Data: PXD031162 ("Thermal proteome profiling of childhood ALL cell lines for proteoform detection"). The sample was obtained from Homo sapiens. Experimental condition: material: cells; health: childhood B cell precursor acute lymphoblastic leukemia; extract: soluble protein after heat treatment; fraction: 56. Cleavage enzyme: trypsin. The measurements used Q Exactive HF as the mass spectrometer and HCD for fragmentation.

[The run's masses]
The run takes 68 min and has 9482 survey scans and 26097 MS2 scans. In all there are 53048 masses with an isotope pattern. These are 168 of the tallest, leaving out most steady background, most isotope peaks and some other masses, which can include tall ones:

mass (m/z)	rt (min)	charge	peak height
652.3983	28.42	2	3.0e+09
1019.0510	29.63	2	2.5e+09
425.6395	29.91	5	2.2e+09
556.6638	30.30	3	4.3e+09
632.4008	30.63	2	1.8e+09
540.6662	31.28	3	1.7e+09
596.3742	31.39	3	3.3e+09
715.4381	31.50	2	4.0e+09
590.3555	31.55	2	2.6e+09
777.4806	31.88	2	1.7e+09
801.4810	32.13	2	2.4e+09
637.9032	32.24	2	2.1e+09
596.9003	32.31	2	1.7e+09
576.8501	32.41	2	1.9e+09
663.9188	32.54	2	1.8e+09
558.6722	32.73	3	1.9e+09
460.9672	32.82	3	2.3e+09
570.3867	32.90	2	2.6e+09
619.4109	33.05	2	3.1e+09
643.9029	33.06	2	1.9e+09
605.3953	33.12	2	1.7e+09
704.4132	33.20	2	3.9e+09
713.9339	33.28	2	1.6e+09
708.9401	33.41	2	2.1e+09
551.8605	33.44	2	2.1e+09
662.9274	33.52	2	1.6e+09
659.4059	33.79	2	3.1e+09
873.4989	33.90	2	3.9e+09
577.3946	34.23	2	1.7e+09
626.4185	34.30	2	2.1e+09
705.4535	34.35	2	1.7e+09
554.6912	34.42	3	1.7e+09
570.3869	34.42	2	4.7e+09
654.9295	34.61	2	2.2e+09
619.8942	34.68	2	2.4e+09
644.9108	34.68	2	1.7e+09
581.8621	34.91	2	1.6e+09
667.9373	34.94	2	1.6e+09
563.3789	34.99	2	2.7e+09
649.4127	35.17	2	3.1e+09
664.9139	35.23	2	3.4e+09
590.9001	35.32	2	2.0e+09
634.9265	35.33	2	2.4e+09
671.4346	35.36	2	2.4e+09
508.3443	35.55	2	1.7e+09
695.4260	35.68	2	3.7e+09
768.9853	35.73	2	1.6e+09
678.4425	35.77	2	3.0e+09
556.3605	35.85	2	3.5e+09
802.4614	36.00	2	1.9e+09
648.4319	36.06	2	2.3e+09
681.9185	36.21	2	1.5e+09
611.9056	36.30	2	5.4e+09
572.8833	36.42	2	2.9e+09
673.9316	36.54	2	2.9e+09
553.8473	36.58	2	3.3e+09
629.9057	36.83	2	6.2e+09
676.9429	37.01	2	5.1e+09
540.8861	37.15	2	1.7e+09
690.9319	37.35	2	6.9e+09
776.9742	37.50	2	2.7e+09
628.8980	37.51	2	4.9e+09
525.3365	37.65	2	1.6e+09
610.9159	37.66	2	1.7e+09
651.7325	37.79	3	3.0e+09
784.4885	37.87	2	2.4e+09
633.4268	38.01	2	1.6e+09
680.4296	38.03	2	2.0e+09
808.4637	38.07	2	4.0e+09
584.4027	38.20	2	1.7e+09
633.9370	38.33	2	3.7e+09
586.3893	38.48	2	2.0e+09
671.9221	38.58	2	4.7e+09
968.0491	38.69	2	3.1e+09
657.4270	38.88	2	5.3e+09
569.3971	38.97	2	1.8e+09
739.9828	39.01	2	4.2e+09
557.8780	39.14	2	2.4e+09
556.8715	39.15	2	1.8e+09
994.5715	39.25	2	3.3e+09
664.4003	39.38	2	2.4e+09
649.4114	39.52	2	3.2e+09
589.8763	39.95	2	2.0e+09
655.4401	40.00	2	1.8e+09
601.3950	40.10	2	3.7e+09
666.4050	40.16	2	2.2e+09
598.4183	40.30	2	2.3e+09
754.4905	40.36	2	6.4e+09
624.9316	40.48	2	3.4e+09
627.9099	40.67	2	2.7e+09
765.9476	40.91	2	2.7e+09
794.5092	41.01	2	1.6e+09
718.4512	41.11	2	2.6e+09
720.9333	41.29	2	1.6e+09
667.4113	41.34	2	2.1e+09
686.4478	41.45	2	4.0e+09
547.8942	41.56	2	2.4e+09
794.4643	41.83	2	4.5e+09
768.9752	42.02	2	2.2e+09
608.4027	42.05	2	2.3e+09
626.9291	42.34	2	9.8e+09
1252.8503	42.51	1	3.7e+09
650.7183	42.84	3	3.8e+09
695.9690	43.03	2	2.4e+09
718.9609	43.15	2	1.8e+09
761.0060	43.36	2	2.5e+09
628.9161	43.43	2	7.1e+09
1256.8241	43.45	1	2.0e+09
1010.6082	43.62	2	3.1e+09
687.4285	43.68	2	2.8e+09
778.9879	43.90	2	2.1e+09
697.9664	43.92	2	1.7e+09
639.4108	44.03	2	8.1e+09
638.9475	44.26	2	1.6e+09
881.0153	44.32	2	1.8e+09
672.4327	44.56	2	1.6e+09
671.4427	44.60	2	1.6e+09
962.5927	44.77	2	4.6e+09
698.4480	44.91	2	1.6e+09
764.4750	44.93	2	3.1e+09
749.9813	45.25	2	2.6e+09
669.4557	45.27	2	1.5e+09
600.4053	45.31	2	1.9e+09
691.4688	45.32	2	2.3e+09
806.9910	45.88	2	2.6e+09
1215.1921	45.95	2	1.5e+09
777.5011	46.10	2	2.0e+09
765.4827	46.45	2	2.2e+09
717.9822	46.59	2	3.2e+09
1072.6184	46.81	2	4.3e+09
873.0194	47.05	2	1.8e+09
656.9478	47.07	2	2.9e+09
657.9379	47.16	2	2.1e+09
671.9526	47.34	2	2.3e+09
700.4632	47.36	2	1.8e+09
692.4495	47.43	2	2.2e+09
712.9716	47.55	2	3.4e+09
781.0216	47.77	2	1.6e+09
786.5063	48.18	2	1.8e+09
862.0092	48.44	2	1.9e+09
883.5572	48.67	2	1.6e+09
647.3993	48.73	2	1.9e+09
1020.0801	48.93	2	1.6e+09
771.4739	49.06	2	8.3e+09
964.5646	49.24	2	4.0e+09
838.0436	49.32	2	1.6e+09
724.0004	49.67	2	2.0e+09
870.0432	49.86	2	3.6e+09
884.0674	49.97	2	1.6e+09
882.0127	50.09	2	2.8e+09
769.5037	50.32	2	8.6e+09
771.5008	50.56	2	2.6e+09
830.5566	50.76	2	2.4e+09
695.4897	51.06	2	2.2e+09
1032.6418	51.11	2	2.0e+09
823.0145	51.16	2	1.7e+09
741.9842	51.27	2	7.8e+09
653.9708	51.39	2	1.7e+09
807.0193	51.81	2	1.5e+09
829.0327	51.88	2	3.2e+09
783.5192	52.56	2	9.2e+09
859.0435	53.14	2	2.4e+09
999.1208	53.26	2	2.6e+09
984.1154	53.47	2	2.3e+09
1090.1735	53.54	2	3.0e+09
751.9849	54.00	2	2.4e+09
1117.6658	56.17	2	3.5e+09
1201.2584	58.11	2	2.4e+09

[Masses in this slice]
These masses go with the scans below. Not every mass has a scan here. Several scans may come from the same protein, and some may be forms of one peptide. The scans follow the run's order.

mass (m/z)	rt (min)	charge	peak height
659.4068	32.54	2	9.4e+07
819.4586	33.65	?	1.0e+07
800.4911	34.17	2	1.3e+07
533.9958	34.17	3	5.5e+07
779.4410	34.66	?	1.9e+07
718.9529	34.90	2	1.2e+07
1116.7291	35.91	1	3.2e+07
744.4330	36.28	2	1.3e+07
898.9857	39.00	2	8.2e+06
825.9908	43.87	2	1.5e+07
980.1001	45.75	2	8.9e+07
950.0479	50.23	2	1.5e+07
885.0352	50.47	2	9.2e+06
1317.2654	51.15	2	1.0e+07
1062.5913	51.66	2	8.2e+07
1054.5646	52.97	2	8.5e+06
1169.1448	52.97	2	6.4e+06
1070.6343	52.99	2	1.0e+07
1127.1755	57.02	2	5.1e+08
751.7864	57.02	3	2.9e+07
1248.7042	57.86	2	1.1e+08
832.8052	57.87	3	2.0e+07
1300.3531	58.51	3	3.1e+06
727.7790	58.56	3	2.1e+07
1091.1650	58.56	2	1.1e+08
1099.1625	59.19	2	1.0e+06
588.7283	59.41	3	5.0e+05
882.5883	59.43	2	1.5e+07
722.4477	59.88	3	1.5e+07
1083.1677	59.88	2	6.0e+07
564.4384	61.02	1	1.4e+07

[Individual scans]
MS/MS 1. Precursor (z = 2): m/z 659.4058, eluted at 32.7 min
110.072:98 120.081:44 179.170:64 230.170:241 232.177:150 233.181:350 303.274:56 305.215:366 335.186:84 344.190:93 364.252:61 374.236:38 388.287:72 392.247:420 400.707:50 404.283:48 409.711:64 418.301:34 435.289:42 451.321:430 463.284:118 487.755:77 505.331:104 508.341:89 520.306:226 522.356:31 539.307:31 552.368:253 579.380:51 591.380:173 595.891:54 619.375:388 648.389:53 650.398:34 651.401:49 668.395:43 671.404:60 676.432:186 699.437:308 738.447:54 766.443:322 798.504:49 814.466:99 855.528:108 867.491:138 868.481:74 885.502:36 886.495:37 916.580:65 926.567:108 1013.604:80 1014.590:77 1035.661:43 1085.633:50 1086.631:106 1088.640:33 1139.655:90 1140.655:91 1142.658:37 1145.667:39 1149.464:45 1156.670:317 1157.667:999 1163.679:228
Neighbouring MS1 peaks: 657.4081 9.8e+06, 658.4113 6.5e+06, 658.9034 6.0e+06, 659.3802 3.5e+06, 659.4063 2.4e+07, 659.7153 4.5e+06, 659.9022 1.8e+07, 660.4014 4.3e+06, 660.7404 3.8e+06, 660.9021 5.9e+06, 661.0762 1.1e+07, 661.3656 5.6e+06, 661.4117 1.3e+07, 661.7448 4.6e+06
Plausible peptides:
1. [TMTpro]-SAGVFTK[TMTpro] (99%)
Ion assignments: {"immonium F": 120.081, "intact tag": 305.215, "a1+": 364.252, "b1+": 392.247, "a2+": 435.289, "y1+": 451.321, "b2+": 463.284, "b3+": 520.306, "y2+": 552.368, "a4+": 591.380, "b4+": 619.375, "p-H2O++": 650.398, "y3+": 699.437, "a5+": 738.447, "b5+": 766.443, "y4+": 798.504, "y5+": 855.528, "b6+": 867.491, "y6+": 926.567}

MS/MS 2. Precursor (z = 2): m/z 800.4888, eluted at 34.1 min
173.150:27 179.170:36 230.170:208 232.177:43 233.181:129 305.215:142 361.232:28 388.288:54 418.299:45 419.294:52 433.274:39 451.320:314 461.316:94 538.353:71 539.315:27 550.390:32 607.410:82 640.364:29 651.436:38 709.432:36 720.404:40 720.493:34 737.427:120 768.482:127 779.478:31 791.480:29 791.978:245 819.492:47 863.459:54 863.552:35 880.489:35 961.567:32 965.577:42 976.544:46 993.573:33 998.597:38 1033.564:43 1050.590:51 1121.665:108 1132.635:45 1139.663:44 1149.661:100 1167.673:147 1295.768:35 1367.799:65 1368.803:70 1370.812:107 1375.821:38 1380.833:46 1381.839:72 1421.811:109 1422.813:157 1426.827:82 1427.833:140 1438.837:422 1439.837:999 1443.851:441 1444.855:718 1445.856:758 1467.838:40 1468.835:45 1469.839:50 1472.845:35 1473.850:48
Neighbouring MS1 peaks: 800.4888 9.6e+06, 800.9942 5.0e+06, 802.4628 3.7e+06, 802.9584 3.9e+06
Plausible peptides:
1. [TMTpro]-RFEE[Methyl]LGVK[TMTpro] (90%)
Ion assignments: {"intact tag": 305.215, "y1+": 451.320, "b1+": 461.316, "y2+": 550.390, "y3+": 607.410, "a3+": 709.432, "b3-NH3+": 720.404, "y4+": 720.493, "b3+": 737.427, "p-H2O++": 791.480, "p-NH3++": 791.978, "b4-NH3+": 863.459, "y5+": 863.552, "b4+": 880.489, "a5+": 965.577, "b5-NH3+": 976.544, "b5+": 993.573, "b6-NH3+": 1033.564, "b6+": 1050.590, "a7+": 1121.665, "b7-NH3+": 1132.635, "y7+": 1139.663, "b7+": 1149.661}

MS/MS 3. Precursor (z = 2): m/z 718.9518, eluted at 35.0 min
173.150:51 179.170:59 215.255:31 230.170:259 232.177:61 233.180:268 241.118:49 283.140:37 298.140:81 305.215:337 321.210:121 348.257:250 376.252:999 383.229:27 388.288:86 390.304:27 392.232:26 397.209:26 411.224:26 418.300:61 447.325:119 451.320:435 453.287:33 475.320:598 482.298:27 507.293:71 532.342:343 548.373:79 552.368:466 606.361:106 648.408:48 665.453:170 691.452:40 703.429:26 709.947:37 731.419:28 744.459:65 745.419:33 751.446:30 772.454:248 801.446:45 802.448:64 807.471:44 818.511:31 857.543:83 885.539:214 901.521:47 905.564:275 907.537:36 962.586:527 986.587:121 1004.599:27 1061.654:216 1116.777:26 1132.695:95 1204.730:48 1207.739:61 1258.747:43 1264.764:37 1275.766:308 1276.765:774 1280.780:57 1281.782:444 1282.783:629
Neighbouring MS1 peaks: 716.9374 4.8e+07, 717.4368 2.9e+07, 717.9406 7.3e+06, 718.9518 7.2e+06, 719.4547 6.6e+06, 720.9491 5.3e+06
Plausible peptides:
1. [TMTpro]-AVGPE[Methyl]ITK[TMTpro] (90%)
Ion assignments: {"int(PE[Methyl])": 241.118, "int(GPE[Methyl])": 298.140, "intact tag": 305.215, "a1+": 348.257, "b1+": 376.252, "int(VGPE[Methyl])": 397.209, "int(GPE[Methyl]I)": 411.224, "a2+": 447.325, "y1+": 451.320, "y5++": 453.287, "b2+": 475.320, "b3+": 532.342, "y2+": 552.368, "y3+": 665.453, "p-H2O++": 709.947, "a5+": 744.459, "b5+": 772.454, "a6+": 857.543, "b6+": 885.539, "y5+": 905.564, "y6+": 962.586, "b7+": 986.587, "y7+": 1061.654}

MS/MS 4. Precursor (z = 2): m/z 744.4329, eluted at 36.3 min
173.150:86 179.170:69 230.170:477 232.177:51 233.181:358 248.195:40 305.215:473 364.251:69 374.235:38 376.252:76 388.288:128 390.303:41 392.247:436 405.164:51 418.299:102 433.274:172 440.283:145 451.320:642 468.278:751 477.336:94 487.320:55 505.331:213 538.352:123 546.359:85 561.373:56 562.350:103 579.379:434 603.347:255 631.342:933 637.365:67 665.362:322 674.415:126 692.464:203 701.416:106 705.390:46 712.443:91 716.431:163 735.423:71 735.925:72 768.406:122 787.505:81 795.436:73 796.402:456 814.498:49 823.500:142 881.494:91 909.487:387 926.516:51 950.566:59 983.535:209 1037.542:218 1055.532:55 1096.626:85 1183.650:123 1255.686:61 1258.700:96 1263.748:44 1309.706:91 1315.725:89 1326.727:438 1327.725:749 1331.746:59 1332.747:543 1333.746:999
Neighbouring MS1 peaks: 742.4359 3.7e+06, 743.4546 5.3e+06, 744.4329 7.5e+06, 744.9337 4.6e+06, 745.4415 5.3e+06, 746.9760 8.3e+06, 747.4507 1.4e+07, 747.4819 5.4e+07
Plausible peptides:
1. [TMTpro]-SIC[Carbamidomethyl]MIQK[TMTpro] (99%)
Ion assignments: {"intact tag": 305.215, "a1+": 364.251, "b1+": 392.247, "int(IC[Carbamidomethyl]M)": 405.164, "y1+": 451.320, "a2+": 477.336, "b2-H2O+": 487.320, "b2+": 505.331, "y2-H2O+": 561.373, "y2-NH3+": 562.350, "y2+": 579.379, "a3+": 637.365, "b3+": 665.362, "y3+": 692.464, "p-H2O++": 735.423, "p-NH3++": 735.925, "a4+": 768.406, "b4+": 796.402, "y4+": 823.500, "a5+": 881.494, "b5+": 909.487, "y5+": 983.535, "b6+": 1037.542, "y6+": 1096.626}

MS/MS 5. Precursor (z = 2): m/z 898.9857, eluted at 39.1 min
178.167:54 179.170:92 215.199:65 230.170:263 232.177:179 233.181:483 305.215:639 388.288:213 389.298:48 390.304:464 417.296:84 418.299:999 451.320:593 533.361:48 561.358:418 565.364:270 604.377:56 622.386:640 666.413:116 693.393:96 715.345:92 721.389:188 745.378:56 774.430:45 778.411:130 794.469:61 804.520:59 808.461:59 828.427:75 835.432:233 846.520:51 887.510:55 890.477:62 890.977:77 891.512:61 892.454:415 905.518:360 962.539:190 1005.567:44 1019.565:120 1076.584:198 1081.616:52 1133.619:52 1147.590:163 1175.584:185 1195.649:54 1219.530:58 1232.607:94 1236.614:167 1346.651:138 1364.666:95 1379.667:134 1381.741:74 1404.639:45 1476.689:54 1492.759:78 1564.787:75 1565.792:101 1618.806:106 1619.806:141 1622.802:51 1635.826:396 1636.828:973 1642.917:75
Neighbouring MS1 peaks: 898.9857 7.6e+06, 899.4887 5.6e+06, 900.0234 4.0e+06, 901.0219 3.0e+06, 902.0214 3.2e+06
Plausible peptides:
1. [TMTpro]-LE[Methyl]C[Carbamidomethyl]GGGPWGNK[TMTpro] (90%)
Ion assignments: {"intact tag": 305.215, "a1+": 390.304, "b1+": 418.299, "y1+": 451.320, "a2+": 533.361, "b2+": 561.358, "y2+": 565.364, "y3-H2O+": 604.377, "y3+": 622.386, "a3+": 693.393, "b3+": 721.389, "b4+": 778.411, "y4+": 808.461, "b5+": 835.432, "p-NH3++": 890.477, "p-NH3++ 13C": 890.977, "b6+": 892.454, "y5+": 905.518, "y6+": 962.539, "y7+": 1019.565, "y8+": 1076.584, "a8+": 1147.590, "b8+": 1175.584, "b9+": 1232.607, "y9+": 1236.614, "b10+": 1346.651, "y10+": 1379.667}

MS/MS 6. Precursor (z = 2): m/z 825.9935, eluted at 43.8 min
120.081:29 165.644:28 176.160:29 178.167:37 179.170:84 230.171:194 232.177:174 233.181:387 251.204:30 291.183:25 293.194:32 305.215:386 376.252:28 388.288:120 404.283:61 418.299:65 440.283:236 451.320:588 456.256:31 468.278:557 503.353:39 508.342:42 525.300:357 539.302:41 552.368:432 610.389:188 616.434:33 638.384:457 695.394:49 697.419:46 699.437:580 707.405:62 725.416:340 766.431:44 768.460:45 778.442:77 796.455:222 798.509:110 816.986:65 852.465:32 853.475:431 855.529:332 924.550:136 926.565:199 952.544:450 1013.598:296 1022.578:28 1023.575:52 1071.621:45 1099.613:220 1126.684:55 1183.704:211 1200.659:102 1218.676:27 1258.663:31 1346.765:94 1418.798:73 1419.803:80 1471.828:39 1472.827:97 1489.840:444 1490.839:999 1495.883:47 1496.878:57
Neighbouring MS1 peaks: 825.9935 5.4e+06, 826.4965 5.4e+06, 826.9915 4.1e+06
Relative to scan 1, this peptide measures about 333.18 Da heavier. Shared peaks include that scan's y1+, y2+, y3+, y4+, y5+ and y6+. Moved by the same mass: scan 1's b1+ to 725.416 (b4+ here), b2+ to 796.455 (b5+ here), b3+ to 853.475 (b6+ here), b4+ to 952.544 (b7+ here), b5+ to 1099.613 (b8+ here).
Plausible peptides:
1. [TMTpro]-YGLSAGVFTK[TMTpro] (99%)
Ion assignments: {"immonium F": 120.081, "intact tag": 305.215, "a1+": 440.283, "y1+": 451.320, "b1+": 468.278, "b2+": 525.300, "y2+": 552.368, "a3+": 610.389, "b3+": 638.384, "a4+": 697.419, "y3+": 699.437, "b4-H2O+": 707.405, "b4+": 725.416, "a5+": 768.460, "b5-H2O+": 778.442, "b5+": 796.455, "y4+": 798.509, "p-H2O++": 816.986, "b6+": 853.475, "y5+": 855.529, "a7+": 924.550, "y6+": 926.565, "b7+": 952.544, "y7+": 1013.598, "a8+": 1071.621, "b8+": 1099.613, "y8+": 1126.684, "y9+": 1183.704, "b9+": 1200.659}

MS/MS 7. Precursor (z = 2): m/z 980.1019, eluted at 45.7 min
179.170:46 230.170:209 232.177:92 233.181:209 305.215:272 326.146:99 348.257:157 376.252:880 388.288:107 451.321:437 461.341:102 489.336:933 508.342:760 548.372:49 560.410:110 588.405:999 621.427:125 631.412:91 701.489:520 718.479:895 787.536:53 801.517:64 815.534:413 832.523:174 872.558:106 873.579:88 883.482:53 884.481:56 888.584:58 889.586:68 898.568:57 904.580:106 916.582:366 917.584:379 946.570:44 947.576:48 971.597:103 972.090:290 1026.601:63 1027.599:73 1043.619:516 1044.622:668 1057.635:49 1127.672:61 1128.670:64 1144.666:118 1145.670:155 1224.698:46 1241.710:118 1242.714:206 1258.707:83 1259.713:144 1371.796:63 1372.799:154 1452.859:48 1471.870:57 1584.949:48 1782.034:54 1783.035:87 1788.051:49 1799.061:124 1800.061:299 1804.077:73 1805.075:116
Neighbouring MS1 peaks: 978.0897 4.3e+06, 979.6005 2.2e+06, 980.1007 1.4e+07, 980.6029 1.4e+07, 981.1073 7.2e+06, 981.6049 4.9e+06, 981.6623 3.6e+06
Plausible peptides:
1. [TMTpro]-ALVLNTPNNPLGK[TMTpro] (99%)
Ion assignments: {"intact tag": 305.215, "int(PNN)": 326.146, "a1+": 348.257, "b1+": 376.252, "y1+": 451.321, "a2+": 461.341, "b2+": 489.336, "y2+": 508.342, "a3+": 560.410, "b3+": 588.405, "y3+": 621.427, "b4+": 701.489, "y4+": 718.479, "a5+": 787.536, "b5+": 815.534, "y5+": 832.523, "a6+": 888.584, "b6-H2O+": 898.568, "b6+": 916.582, "b6+ 13C": 917.584, "y6+": 946.570, "y6+ 13C": 947.576, "y7-NH3+": 1026.601, "y7-NH3+ 13C": 1027.599, "y7+": 1043.619, "y7+ 13C": 1044.622, "b8+": 1127.672, "b8+ 13C": 1128.670, "y8+": 1144.666, "y8+ 13C": 1145.670, "b9-NH3+": 1224.698, "b9+": 1241.710, "y9+": 1258.707, "y10+": 1371.796, "y11-H2O+": 1452.859}

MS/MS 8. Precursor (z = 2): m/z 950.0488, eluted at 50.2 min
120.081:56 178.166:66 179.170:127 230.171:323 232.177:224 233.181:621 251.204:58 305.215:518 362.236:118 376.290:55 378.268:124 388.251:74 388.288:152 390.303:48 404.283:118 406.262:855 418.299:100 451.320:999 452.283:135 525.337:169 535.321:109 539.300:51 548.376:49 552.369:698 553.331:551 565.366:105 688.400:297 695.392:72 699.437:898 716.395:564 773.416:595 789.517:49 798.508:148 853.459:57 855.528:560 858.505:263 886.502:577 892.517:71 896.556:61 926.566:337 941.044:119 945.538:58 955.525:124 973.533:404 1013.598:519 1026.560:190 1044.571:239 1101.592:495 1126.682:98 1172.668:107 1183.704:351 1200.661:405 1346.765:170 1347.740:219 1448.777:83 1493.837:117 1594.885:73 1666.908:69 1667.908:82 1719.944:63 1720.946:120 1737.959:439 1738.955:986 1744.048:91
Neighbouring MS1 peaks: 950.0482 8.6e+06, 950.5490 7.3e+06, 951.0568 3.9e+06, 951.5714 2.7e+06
Relative to scan 6, this peptide measures about 248.11 Da heavier. Shared peaks include that scan's y2+, y3+, y4+, y5+, y6+, y7+, y8+ and y9+. Shifted by that mass: that scan's b1+ to 716.395 (b3+ here), b2+ to 773.416 (b4+ here), b3+ to 886.502 (b5+ here), b4+ to 973.533 (b6+ here), b5+ to 1044.571 (b7+ here).
Plausible peptides:
1. [TMTpro]-TFYGLSAGVFTK[TMTpro] (99%)
Ion assignments: {"immonium F": 120.081, "intact tag": 305.215, "a1+": 378.268, "b1+": 406.262, "y1+": 451.320, "a2+": 525.337, "b2-H2O+": 535.321, "y2+": 552.369, "b2+": 553.331, "a3+": 688.400, "y3+": 699.437, "b3+": 716.395, "b4+": 773.416, "y4+": 798.508, "y5+": 855.528, "a5+": 858.505, "b5+": 886.502, "y6+": 926.566, "p-H2O++": 941.044, "a6+": 945.538, "b6-H2O+": 955.525, "b6+": 973.533, "y7+": 1013.598, "b7-H2O+": 1026.560, "b7+": 1044.571, "b8+": 1101.592, "y8+": 1126.682, "a9+": 1172.668, "y9+": 1183.704, "b9+": 1200.661, "y10+": 1346.765, "b10+": 1347.740, "b11+": 1448.777, "y11+": 1493.837}

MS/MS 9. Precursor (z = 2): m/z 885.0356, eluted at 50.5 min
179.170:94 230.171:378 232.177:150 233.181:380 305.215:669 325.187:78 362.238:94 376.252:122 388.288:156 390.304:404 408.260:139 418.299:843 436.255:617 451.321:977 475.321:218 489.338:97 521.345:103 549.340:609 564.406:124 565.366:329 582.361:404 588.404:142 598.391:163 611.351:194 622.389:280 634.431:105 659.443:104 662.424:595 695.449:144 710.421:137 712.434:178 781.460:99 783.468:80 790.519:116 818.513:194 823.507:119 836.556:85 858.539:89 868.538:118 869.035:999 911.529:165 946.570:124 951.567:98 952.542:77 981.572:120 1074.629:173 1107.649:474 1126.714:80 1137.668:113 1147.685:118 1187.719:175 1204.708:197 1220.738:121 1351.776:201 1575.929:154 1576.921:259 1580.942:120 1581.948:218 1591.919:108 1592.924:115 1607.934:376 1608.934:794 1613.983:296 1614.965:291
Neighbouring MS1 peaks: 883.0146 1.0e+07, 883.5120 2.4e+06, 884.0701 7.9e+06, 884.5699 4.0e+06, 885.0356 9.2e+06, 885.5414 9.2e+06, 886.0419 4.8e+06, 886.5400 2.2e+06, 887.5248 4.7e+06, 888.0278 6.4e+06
Plausible peptides:
1. [TMTpro]-IFGPVQQIMK[TMTpro] (99%)
Ion assignments: {"intact tag": 305.215, "int(PVQ)": 325.187, "a1+": 390.304, "b1+": 418.299, "y1+": 451.321, "b2+": 565.366, "y2+": 582.361, "b3+": 622.389, "y3+": 695.449, "a5+": 790.519, "b5+": 818.513, "y4+": 823.507, "b6+": 946.570, "y5+": 951.567, "b7+": 1074.629, "y7+": 1147.685, "b8+": 1187.719, "y8+": 1204.708, "y9+": 1351.776}

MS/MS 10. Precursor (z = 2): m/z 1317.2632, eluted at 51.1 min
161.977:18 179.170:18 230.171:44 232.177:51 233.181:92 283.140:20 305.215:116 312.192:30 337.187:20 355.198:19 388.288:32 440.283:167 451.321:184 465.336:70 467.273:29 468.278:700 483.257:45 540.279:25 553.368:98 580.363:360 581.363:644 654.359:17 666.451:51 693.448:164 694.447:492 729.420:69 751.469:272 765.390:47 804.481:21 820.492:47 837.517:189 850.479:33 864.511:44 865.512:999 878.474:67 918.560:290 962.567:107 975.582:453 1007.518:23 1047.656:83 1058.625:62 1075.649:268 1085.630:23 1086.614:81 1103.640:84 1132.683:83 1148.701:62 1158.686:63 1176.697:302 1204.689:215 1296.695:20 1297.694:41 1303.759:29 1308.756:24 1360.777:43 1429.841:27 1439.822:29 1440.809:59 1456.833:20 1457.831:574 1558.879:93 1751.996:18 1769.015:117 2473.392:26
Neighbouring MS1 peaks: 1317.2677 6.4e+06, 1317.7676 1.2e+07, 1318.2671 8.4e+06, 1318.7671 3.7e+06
Plausible peptides: unidentified

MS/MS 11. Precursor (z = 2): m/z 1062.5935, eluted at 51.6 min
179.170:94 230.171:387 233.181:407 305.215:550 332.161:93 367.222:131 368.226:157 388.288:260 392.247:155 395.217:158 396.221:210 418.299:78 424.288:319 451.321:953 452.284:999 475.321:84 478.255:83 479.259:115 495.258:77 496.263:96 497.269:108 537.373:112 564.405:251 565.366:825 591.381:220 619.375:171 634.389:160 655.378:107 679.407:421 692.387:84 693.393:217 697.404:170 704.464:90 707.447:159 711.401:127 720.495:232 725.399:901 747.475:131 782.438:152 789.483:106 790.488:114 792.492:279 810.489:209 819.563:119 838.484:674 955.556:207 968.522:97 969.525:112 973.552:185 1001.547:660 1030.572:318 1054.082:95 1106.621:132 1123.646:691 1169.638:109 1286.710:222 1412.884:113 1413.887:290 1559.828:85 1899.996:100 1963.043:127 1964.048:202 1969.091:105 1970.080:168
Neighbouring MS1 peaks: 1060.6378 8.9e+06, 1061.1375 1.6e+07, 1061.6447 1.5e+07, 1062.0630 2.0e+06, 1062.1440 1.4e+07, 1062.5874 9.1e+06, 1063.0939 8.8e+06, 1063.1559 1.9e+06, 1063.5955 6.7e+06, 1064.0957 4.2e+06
Plausible peptides:
1. [TMTpro]-FIC[Carbamidomethyl]IYPAYLNNK[TMTpro] (99%)
Ion assignments: {"intact tag": 305.215, "int(YPA)": 332.161, "a1+": 424.288, "y1+": 451.321, "b1+": 452.284, "a2+": 537.373, "b2+": 565.366, "y3+": 679.407, "a3+": 697.404, "b3+": 725.399, "y4+": 792.492, "a4+": 810.489, "b4+": 838.484, "y5+": 955.556, "a5+": 973.552, "b5+": 1001.547, "p-NH3++": 1054.082, "y7-NH3+": 1106.621, "y7+": 1123.646, "b7+": 1169.638, "y8+": 1286.710, "b10+": 1559.828}
Further peaks fit a co-eluting peptide: [TMTpro]-SLNYWC[Carbamidomethyl]NLLGM[Oxidation]K[TMTpro], charge 2, m/z 1062.07; its peaks: b3+ 619.375, y3+ 655.378, b4+ 782.438, b5+ 968.522

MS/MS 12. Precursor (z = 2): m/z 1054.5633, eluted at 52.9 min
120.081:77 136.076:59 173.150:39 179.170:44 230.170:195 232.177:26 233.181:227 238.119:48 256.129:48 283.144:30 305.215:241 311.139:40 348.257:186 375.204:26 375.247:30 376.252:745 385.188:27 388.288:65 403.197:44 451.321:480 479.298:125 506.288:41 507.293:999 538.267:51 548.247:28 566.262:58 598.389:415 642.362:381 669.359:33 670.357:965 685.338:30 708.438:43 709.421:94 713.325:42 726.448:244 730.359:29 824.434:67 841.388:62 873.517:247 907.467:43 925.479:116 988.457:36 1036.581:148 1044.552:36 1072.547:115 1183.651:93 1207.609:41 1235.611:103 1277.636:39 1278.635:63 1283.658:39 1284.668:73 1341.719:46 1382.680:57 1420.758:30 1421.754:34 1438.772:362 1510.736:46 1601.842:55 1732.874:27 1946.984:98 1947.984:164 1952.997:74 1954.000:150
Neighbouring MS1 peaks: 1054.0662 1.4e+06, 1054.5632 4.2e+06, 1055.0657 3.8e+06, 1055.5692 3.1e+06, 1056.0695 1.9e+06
Plausible peptides:
1. [TMTpro]-AMYPGTFYFQFK[TMTpro] (99%)
Ion assignments: {"immonium F": 120.081, "immonium Y": 136.076, "int(PGT-H2O)": 238.119, "int(PGT)": 256.129, "int(FY-CO)": 283.144, "intact tag": 305.215, "int(FY)": 311.139, "a1+": 348.257, "b1+": 376.252, "int(PGTF)": 403.197, "y1+": 451.321, "a2+": 479.298, "b2+": 507.293, "int(PGTFY)": 566.262, "y2+": 598.389, "a3+": 642.362, "b3+": 670.357, "y3-H2O+": 708.438, "y3-NH3+": 709.421, "y3+": 726.448, "b5+": 824.434, "y4+": 873.517, "b6-H2O+": 907.467, "b6+": 925.479, "y5+": 1036.581, "a7+": 1044.552, "b7+": 1072.547, "y6+": 1183.651, "a8+": 1207.609, "b8+": 1235.611, "y8+": 1341.719, "b9+": 1382.680, "y9-H2O+": 1420.758, "y9-NH3+": 1421.754, "y9+": 1438.772, "b10+": 1510.736, "y10+": 1601.842, "y11+": 1732.874}

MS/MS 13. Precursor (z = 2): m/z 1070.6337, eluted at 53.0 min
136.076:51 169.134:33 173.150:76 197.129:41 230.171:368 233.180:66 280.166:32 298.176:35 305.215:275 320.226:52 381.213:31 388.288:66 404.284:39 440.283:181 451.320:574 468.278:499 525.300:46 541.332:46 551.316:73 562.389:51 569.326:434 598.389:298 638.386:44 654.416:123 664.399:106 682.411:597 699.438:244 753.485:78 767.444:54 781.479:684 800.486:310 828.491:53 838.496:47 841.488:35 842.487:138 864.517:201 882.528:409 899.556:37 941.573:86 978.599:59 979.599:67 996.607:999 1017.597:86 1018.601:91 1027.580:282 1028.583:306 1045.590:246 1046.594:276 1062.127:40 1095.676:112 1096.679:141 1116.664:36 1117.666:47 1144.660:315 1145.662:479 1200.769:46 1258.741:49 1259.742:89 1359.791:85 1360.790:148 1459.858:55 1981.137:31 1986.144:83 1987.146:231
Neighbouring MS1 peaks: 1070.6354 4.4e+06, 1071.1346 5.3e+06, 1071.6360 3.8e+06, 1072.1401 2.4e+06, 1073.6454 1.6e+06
Plausible peptides:
1. [TMTpro]-YTLVTYVPVTTFK[TMTpro] (99%)
Ion assignments: {"immonium Y": 136.076, "int(VP-CO)": 169.134, "int(VP)": 197.129, "int(PVT-H2O)": 280.166, "int(PVT)": 298.176, "intact tag": 305.215, "a1+": 440.283, "y1+": 451.320, "b1+": 468.278, "a2+": 541.332, "b2-H2O+": 551.316, "b2+": 569.326, "y2+": 598.389, "a3+": 654.416, "b3-H2O+": 664.399, "b3+": 682.411, "y3+": 699.438, "a4+": 753.485, "b4+": 781.479, "y4+": 800.486, "y12-NH3++": 828.491, "b5-H2O+": 864.517, "b5+": 882.528, "y5+": 899.556, "y6-H2O+": 978.599, "y6-H2O+ 13C": 979.599, "y6+": 996.607, "a6+": 1017.597, "a6+ 13C": 1018.601, "b6-H2O+": 1027.580, "b6-H2O+ 13C": 1028.583, "b6+": 1045.590, "b6+ 13C": 1046.594, "p-NH3++": 1062.127, "y7+": 1095.676, "y7+ 13C": 1096.679, "a7+": 1116.664, "a7+ 13C": 1117.666, "b7+": 1144.660, "y8+": 1258.741, "y9+": 1359.791}

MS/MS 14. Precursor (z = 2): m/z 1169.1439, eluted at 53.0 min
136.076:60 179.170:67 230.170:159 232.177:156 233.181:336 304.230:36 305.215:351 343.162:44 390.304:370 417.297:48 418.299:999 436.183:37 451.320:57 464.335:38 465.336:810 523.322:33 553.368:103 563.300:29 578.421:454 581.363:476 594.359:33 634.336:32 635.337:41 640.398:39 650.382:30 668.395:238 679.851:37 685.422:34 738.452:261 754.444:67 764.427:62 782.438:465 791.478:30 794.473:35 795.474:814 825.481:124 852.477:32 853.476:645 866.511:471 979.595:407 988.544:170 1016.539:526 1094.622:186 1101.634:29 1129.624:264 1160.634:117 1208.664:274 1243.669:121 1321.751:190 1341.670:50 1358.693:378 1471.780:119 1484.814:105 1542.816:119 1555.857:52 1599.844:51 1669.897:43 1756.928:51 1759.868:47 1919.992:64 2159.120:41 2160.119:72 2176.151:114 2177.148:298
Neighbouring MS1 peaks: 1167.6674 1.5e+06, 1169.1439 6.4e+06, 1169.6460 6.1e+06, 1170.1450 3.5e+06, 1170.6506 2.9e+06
Plausible peptides:
1. [TMTpro]-LYSNAYLNDLAGC[Propionamide]IK[TMTpro] (75%)
Ion assignments: {"immonium Y": 136.076, "intact tag": 305.215, "int(LND)": 343.162, "a1+": 390.304, "b1+": 418.299, "int(YSNA)": 436.183, "y1+": 451.320, "a2+": 553.368, "b2+": 581.363, "a3+": 640.398, "b3-H2O+": 650.382, "b3+": 668.395, "y3+": 738.452, "a4+": 754.444, "b4-H2O+": 764.427, "b4+": 782.438, "y4+": 795.474, "a5+": 825.481, "b5+": 853.476, "y5+": 866.511, "y6+": 979.595, "a6+": 988.544, "b6+": 1016.539, "y7+": 1094.622, "a7+": 1101.634, "b7+": 1129.624, "p-NH3++": 1160.634, "y8+": 1208.664, "b8+": 1243.669, "y9+": 1321.751, "b9-NH3+": 1341.670, "b9+": 1358.693, "b10+": 1471.780, "y10+": 1484.814, "b11+": 1542.816, "y11+": 1555.857, "b12+": 1599.844, "y12+": 1669.897, "y13+": 1756.928, "y14+": 1919.992}

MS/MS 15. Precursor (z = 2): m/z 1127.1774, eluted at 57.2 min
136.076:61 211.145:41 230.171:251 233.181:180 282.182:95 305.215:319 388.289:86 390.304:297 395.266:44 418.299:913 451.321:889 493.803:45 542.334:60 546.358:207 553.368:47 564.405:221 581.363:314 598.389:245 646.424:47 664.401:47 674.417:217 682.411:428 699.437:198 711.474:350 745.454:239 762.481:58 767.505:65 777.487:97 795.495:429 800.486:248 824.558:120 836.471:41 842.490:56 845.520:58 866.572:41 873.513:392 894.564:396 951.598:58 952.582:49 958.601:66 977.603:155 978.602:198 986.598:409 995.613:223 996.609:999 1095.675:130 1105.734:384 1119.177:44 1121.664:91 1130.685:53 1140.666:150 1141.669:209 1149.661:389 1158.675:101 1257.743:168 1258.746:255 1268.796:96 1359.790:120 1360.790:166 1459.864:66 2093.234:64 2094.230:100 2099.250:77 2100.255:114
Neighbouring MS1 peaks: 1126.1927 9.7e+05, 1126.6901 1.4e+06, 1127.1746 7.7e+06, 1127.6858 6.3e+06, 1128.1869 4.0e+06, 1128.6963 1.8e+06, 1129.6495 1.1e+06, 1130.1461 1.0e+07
Relative to scan 13, this peptide measures about 113.09 Da heavier. Shared peaks include scan 13's y1+, y2+, y3+, y4+, y6+, y7+, y8+ and y9+. Moved by the same mass: that scan's b1+ to 581.363 (b2+ here), b2+ to 682.411 (b3+ here), b3+ to 795.495 (b4+ here), b4+ to 894.564 (b5+ here), b5+ to 995.613 (b6+ here).
Plausible peptides:
1. [TMTpro]-LYTLVTYVPVTTFK[TMTpro] (99%)
Ion assignments: {"immonium Y": 136.076, "intact tag": 305.215, "a1+": 390.304, "b1+": 418.299, "y1+": 451.321, "a2+": 553.368, "b2+": 581.363, "y2+": 598.389, "b3-H2O+": 664.401, "b3+": 682.411, "y3+": 699.437, "a4+": 767.505, "b4-H2O+": 777.487, "b4+": 795.495, "y4+": 800.486, "a5+": 866.572, "b5+": 894.564, "b6-H2O+": 977.603, "y6-H2O+": 978.602, "b6+": 995.613, "y6+": 996.609, "y7+": 1095.675, "a7+": 1130.685, "b7-H2O+": 1140.666, "b7-H2O+ 13C": 1141.669, "b7+": 1158.675, "b8+": 1257.743, "y8+": 1258.746, "y9+": 1359.790, "y9+ 13C": 1360.790}

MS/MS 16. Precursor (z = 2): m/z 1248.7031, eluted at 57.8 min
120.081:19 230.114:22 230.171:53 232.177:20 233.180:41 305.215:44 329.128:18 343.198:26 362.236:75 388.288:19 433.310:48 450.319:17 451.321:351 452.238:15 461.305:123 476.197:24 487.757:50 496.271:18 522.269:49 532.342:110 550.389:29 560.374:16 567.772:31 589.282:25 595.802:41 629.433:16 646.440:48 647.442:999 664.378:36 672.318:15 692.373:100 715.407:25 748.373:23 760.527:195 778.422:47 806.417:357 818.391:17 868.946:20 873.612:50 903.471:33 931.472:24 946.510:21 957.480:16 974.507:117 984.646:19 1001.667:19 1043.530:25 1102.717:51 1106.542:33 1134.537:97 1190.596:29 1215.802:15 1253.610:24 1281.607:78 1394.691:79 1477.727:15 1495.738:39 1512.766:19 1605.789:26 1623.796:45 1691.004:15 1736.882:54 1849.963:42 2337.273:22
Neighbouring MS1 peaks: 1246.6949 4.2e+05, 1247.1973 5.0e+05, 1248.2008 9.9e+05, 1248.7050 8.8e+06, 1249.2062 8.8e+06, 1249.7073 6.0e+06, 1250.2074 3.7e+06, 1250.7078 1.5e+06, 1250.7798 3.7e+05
Plausible peptides:
1. [TMTpro]-GVAC[Carbamidomethyl]NPAC[Carbamidomethyl]FITQLLPVK[TMTpro] (99%)
Ion assignments: {"immonium F": 120.081, "int(TQ)": 230.114, "intact tag": 305.215, "int(PAC[Carbamidomethyl])": 329.128, "int(ITQ)": 343.198, "b1+": 362.236, "a2+": 433.310, "y1+": 451.321, "b2+": 461.305, "int(PAC[Carbamidomethyl]F)": 476.197, "b3+": 532.342, "y2+": 550.389, "int(PAC[Carbamidomethyl]FI)": 589.282, "y3-H2O+": 629.433, "y3+": 647.442, "a4+": 664.378, "b4+": 692.373, "y4+": 760.527, "a5+": 778.422, "b5+": 806.417, "y5+": 873.612, "b6+": 903.471, "a7+": 946.510, "b7-NH3+": 957.480, "b7+": 974.507, "y6-NH3+": 984.646, "y6+": 1001.667, "y7+": 1102.717, "a8+": 1106.542, "b8+": 1134.537, "y8+": 1215.802, "a9+": 1253.610, "b9+": 1281.607, "b10+": 1394.691, "b11-H2O+": 1477.727, "b11+": 1495.738, "b12-H2O+": 1605.789, "b12+": 1623.796, "y12+": 1691.004, "b13+": 1736.882, "b14+": 1849.963}

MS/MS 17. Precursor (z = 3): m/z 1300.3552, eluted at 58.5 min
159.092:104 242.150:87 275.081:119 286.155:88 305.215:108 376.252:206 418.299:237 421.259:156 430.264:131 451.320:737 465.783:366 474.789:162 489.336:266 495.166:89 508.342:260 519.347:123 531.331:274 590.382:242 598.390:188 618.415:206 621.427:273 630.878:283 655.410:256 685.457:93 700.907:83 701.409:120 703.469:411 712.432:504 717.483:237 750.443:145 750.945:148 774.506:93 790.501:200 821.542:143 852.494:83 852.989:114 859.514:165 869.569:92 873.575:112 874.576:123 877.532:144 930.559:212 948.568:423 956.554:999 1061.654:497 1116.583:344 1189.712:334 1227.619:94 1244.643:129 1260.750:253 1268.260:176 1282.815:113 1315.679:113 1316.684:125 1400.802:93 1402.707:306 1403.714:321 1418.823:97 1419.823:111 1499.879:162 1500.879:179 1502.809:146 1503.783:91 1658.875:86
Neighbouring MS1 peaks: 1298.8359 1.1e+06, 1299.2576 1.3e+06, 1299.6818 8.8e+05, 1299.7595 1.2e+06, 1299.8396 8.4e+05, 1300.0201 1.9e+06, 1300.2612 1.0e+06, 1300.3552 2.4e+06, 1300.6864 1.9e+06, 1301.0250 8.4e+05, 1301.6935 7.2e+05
Plausible peptides:
1. [TMTpro]-AITISSALQAGTVWVNC[Carbamidomethyl]YGVVSAQC[Carbamidomethyl]PFGGFK[TMTpro] with an M+2 precursor (98%)
Ion assignments: {"immonium W": 159.092, "int(LQ)": 242.150, "int(NC[Carbamidomethyl])": 275.081, "int(VW)": 286.155, "intact tag": 305.215, "b1+": 376.252, "y1+": 451.320, "b2+": 489.336, "int(NC[Carbamidomethyl]YG)": 495.166, "b3+": 590.382, "y2+": 598.390, "y3+": 655.410, "b4-H2O+": 685.457, "b4+": 703.469, "y4+": 712.432, "b5+": 790.501, "b6+": 877.532, "b7-H2O+": 930.559, "b7+": 948.568, "y6+": 956.554, "b8+": 1061.654, "y7+": 1116.583, "b9+": 1189.712, "y8-NH3+": 1227.619, "y8+": 1244.643, "b10+": 1260.750, "y9+": 1315.679, "y9+ 13C": 1316.684, "b12-H2O+": 1400.802, "y10+": 1402.707, "y10+ 13C": 1403.714, "b12+": 1418.823, "b12+ 13C": 1419.823, "b13-H2O+": 1499.879, "b13-H2O+ 13C": 1500.879}

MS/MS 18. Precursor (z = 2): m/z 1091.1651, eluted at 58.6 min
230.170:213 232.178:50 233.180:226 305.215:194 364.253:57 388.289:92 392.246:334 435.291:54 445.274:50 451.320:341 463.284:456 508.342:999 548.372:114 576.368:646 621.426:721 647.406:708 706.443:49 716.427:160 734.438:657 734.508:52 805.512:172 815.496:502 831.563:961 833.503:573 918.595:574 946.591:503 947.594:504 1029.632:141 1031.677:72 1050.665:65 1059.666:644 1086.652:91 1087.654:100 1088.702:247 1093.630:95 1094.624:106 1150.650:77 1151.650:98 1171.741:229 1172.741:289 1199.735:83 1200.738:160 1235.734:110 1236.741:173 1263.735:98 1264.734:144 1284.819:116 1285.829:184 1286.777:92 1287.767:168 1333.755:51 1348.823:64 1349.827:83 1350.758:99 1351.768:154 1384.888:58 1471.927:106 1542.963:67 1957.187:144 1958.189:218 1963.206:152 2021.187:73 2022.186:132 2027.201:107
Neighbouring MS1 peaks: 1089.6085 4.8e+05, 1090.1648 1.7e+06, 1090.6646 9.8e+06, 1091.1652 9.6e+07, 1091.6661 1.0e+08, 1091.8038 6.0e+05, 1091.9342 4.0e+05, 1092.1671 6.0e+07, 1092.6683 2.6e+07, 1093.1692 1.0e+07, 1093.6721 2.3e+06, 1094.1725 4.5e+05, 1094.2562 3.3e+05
Plausible peptides:
1. [TMTpro]-SALASVIM[Oxidation]GLSPILGK[TMTpro] (99%)
Ion assignments: {"intact tag": 305.215, "a1+": 364.253, "b1+": 392.246, "a2+": 435.291, "b2-H2O+": 445.274, "y1+": 451.320, "b2+": 463.284, "y2+": 508.342, "a3+": 548.372, "b3+": 576.368, "y3+": 621.426, "b4+": 647.406, "a5+": 706.443, "b5-H2O+": 716.427, "b5+": 734.438, "y4+": 734.508, "a6+": 805.512, "b6-H2O+": 815.496, "y5+": 831.563, "b6+": 833.503, "y6+": 918.595, "b7+": 946.591, "b7+ 13C": 947.594, "b8-CH4SO+": 1029.632, "y7+": 1031.677, "b9-CH4SO+": 1086.652, "b9-CH4SO+ 13C": 1087.654, "y8+": 1088.702, "b8+": 1093.630, "b8+ 13C": 1094.624, "b9+": 1150.650, "b9+ 13C": 1151.650, "y9-CH4SO+": 1171.741, "y9-CH4SO+ 13C": 1172.741, "b10-CH4SO+": 1199.735, "y9+": 1235.734, "b10+": 1263.735, "b10+ 13C": 1264.734, "y10-CH4SO+": 1284.819, "y10+": 1348.823, "y10+ 13C": 1349.827, "b11+": 1350.758, "b11+ 13C": 1351.768}

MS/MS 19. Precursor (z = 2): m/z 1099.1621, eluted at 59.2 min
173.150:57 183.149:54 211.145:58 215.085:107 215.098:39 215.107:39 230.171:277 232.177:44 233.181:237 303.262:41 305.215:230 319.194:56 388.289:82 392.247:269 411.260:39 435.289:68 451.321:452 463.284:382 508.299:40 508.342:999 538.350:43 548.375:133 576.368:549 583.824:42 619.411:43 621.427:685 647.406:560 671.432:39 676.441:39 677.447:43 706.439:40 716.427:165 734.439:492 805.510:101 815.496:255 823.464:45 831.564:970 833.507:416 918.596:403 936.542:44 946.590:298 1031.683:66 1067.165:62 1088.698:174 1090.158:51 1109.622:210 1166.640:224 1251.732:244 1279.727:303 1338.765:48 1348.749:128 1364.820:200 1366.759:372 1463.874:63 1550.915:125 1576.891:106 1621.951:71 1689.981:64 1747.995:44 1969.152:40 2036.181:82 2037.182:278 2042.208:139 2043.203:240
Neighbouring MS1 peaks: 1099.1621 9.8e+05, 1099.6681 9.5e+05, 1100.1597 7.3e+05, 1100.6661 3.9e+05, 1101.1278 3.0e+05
Relative to scan 18, this peptide measures about 15.99 Da heavier. Shared peaks include scan 18's b7+, y1+, y2+, y3+, y5+, y6+, y7+ and y8+. Moved by the same mass: that scan's b8+ to 1109.622, b9+ to 1166.640, b10+ to 1279.727, b11+ to 1366.759, y9+ to 1251.732.
Plausible peptides:
1. [TMTpro]-SALASVIM[Dioxidation]GLSPILGK[TMTpro] (90%)
Ion assignments: {"int(PI-CO)": 183.149, "int(PI)": 211.145, "intact tag": 305.215, "b1+": 392.247, "int(LSPI)": 411.260, "a2+": 435.289, "y1+": 451.321, "b2+": 463.284, "y2+": 508.342, "a3+": 548.375, "b3+": 576.368, "a4+": 619.411, "y3+": 621.427, "b4+": 647.406, "a5+": 706.439, "b5-H2O+": 716.427, "b5+": 734.439, "a6+": 805.510, "b6-H2O+": 815.496, "y5+": 831.564, "b6+": 833.507, "y6+": 918.596, "b7+": 946.590, "y7+": 1031.683, "y8+": 1088.698, "p-H2O++": 1090.158, "b8+": 1109.622, "b9+": 1166.640, "y9+": 1251.732, "b10+": 1279.727, "a11+": 1338.765, "b11-H2O+": 1348.749, "y10+": 1364.820, "b11+": 1366.759, "y11+": 1463.874, "y12+": 1550.915, "b13+": 1576.891, "y13+": 1621.951, "b14+": 1689.981}

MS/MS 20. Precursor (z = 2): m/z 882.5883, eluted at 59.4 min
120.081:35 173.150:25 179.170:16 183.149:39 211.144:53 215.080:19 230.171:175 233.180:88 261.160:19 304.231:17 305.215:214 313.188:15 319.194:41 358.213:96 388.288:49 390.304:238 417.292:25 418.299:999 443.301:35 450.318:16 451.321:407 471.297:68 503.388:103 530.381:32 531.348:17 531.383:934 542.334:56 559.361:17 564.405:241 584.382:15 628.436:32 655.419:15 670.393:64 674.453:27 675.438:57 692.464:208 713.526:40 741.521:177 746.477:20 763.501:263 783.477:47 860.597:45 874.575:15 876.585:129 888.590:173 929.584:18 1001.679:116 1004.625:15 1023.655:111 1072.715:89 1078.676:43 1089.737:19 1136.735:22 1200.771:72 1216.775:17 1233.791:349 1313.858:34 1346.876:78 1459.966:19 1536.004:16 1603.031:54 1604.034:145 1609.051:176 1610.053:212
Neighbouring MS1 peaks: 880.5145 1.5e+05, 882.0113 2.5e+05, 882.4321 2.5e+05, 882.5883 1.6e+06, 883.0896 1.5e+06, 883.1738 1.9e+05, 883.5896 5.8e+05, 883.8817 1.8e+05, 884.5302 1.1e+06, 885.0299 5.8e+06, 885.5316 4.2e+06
Plausible peptides:
1. [TMTpro]-LLPLFLAQLK[TMTpro] (99%)
Ion assignments: {"immonium F": 120.081, "int(LP-CO)": 183.149, "int(LP)": 211.144, "int(LF)": 261.160, "intact tag": 305.215, "int(LAQ)": 313.188, "int(PLF)": 358.213, "a1+": 390.304, "b1+": 418.299, "y1+": 451.321, "int(LPLF)": 471.297, "a2+": 503.388, "b2+": 531.383, "int(PLFLA)": 542.334, "y2+": 564.405, "b3+": 628.436, "int(PLFLAQ)": 670.393, "y3-H2O+": 674.453, "y3-NH3+": 675.438, "y3+": 692.464, "a4+": 713.526, "b4+": 741.521, "y4-NH3+": 746.477, "y4+": 763.501, "a5+": 860.597, "y5+": 876.585, "b5+": 888.590, "b6+": 1001.679, "y6+": 1023.655, "b7+": 1072.715, "y7+": 1136.735, "b8+": 1200.771, "y8-NH3+": 1216.775, "y8+": 1233.791, "b9+": 1313.858, "y9+": 1346.876}

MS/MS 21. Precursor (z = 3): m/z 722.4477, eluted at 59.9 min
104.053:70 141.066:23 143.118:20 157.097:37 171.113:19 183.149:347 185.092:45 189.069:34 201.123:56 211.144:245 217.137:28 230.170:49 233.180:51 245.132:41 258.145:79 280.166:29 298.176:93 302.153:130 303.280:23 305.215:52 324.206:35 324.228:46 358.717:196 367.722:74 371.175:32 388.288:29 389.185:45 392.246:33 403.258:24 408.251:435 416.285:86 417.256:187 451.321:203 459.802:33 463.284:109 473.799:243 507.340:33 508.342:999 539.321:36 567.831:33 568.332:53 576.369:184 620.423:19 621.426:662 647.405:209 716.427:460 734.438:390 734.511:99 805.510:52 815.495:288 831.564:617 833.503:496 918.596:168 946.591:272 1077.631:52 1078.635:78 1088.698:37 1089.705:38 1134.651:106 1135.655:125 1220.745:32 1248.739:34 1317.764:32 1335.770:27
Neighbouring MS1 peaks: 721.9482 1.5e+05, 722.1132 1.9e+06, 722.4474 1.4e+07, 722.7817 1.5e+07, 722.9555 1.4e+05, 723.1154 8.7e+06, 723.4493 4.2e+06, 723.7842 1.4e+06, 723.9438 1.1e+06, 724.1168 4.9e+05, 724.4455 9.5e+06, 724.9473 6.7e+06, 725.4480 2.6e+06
Against scan 18, this peptide measures about 15.99 Da lighter. Shared peaks include that scan's b7+, y1+, y2+, y3+, y4+, y5+, y6+ and y8+. Moved by the same mass: scan 18's b8+ to 1077.631, b9+ to 1134.651.
Plausible peptides:
1. [TMTpro]-SALASVIMGLSPILGK[TMTpro] (99%)
Ion assignments: {"immonium M": 104.053, "int(GL-CO)": 143.118, "int(SP-CO)": 157.097, "int(GL)": 171.113, "int(PI-CO)": 183.149, "int(SP)": 185.092, "int(MG)": 189.069, "int(LS)": 201.123, "int(PI)": 211.144, "int(IM-CO)": 217.137, "int(IM)": 245.132, "int(ASV)": 258.145, "int(LSP-H2O)": 280.166, "int(LSP)": 298.176, "int(IMG)": 302.153, "intact tag": 305.215, "int(PIL)": 324.228, "int(MGLS)": 389.185, "b1+": 392.246, "y5++": 416.285, "y1+": 451.321, "y6++": 459.802, "b2+": 463.284, "y7-H2O++": 507.340, "y2+": 508.342, "b3+": 576.369, "y3+": 621.426, "b4+": 647.405, "b5-H2O+": 716.427, "b5+": 734.438, "y4+": 734.511, "a6+": 805.510, "b6-H2O+": 815.495, "y5+": 831.564, "b6+": 833.503, "y6+": 918.596, "b7+": 946.591, "b8+": 1077.631, "y8+": 1088.698, "y8+ 13C": 1089.705, "b9+": 1134.651, "b9+ 13C": 1135.655}

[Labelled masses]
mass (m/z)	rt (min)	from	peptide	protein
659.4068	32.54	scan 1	[TMTpro]-SAGVFTK[TMTpro]	ALDH1A1
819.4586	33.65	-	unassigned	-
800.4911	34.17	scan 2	[TMTpro]-RFEE[Methyl]LGVK[TMTpro]	GLO1
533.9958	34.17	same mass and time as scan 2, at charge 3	[TMTpro]-RFEE[Methyl]LGVK[TMTpro]	GLO1
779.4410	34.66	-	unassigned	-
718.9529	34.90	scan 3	[TMTpro]-AVGPE[Methyl]ITK[TMTpro]	PPP2R1A
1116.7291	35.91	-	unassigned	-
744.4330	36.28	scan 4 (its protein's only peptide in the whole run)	[TMTpro]-SIC[Carbamidomethyl]MIQK[TMTpro]	MSTO1 (rests on one peptide)
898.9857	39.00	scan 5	[TMTpro]-LE[Methyl]C[Carbamidomethyl]GGGPWGNK[TMTpro]	ALDH1A1
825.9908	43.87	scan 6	[TMTpro]-YGLSAGVFTK[TMTpro]	ALDH1A1
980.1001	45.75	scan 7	[TMTpro]-ALVLNTPNNPLGK[TMTpro]	KYAT1
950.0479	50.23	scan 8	[TMTpro]-TFYGLSAGVFTK[TMTpro]	ALDH1A1
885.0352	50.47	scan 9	[TMTpro]-IFGPVQQIMK[TMTpro]	ALDH1A1
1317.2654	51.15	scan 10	unassigned	-
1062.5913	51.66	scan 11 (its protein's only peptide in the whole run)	[TMTpro]-FIC[Carbamidomethyl]IYPAYLNNK[TMTpro]	SRP19 (rests on one peptide)
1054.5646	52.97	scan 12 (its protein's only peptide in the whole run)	[TMTpro]-AMYPGTFYFQFK[TMTpro]	APOBEC3C (rests on one peptide)
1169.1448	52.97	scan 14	[TMTpro]-LYSNAYLNDLAGC[Propionamide]IK[TMTpro] (uncertain)	ALDH1A1, if the peptide is right
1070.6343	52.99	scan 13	[TMTpro]-YTLVTYVPVTTFK[TMTpro]	RPL31
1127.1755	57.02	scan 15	[TMTpro]-LYTLVTYVPVTTFK[TMTpro]	RPL31
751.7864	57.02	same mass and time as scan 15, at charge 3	[TMTpro]-LYTLVTYVPVTTFK[TMTpro]	RPL31
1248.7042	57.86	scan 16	[TMTpro]-GVAC[Carbamidomethyl]NPAC[Carbamidomethyl]FITQLLPVK[TMTpro]	GLA
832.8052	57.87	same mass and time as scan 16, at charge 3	[TMTpro]-GVAC[Carbamidomethyl]NPAC[Carbamidomethyl]FITQLLPVK[TMTpro]	GLA
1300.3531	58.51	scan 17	[TMTpro]-AITISSALQAGTVWVNC[Carbamidomethyl]YGVVSAQC[Carbamidomethyl]PFGGFK[TMTpro] with an M+2 precursor	ALDH1A1
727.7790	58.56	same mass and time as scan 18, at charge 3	[TMTpro]-SALASVIM[Oxidation]GLSPILGK[TMTpro]	PPP2R1A
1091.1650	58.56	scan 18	[TMTpro]-SALASVIM[Oxidation]GLSPILGK[TMTpro]	PPP2R1A
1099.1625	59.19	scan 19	[TMTpro]-SALASVIM[Dioxidation]GLSPILGK[TMTpro]	PPP2R1A
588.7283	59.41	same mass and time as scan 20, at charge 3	[TMTpro]-LLPLFLAQLK[TMTpro]	PPP2R1A (or a close relative)
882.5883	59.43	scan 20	[TMTpro]-LLPLFLAQLK[TMTpro]	PPP2R1A (or a close relative)
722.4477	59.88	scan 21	[TMTpro]-SALASVIMGLSPILGK[TMTpro]	PPP2R1A
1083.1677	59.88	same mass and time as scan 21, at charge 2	[TMTpro]-SALASVIMGLSPILGK[TMTpro]	PPP2R1A
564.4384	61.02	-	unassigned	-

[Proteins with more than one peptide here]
- Scans 1, 5, 6, 8, 9 and 17: 6 peptides of Aldehyde dehydrogenase 1A1 (ALDH1A1, P00352). These scans cover residues 368-378, 401-410, 424-435 and 440-470 of its 501 residues. Scan 14 may belong here too.
- Scans 3, 18, 19, 20 and 21: 3 peptides of Serine/threonine-protein phosphatase 2A 65 kDa regulatory subunit A alpha isoform (PPP2R1A, P30153). These scans cover residues 273-280, 343-358 and 365-374 of its 589 residues. 1 of the peptides could also come from a close relative.
- Scans 13 and 15: 2 peptides of Large ribosomal subunit protein eL31 (RPL31, P62899). These scans cover residues 102-115 of its 125 residues.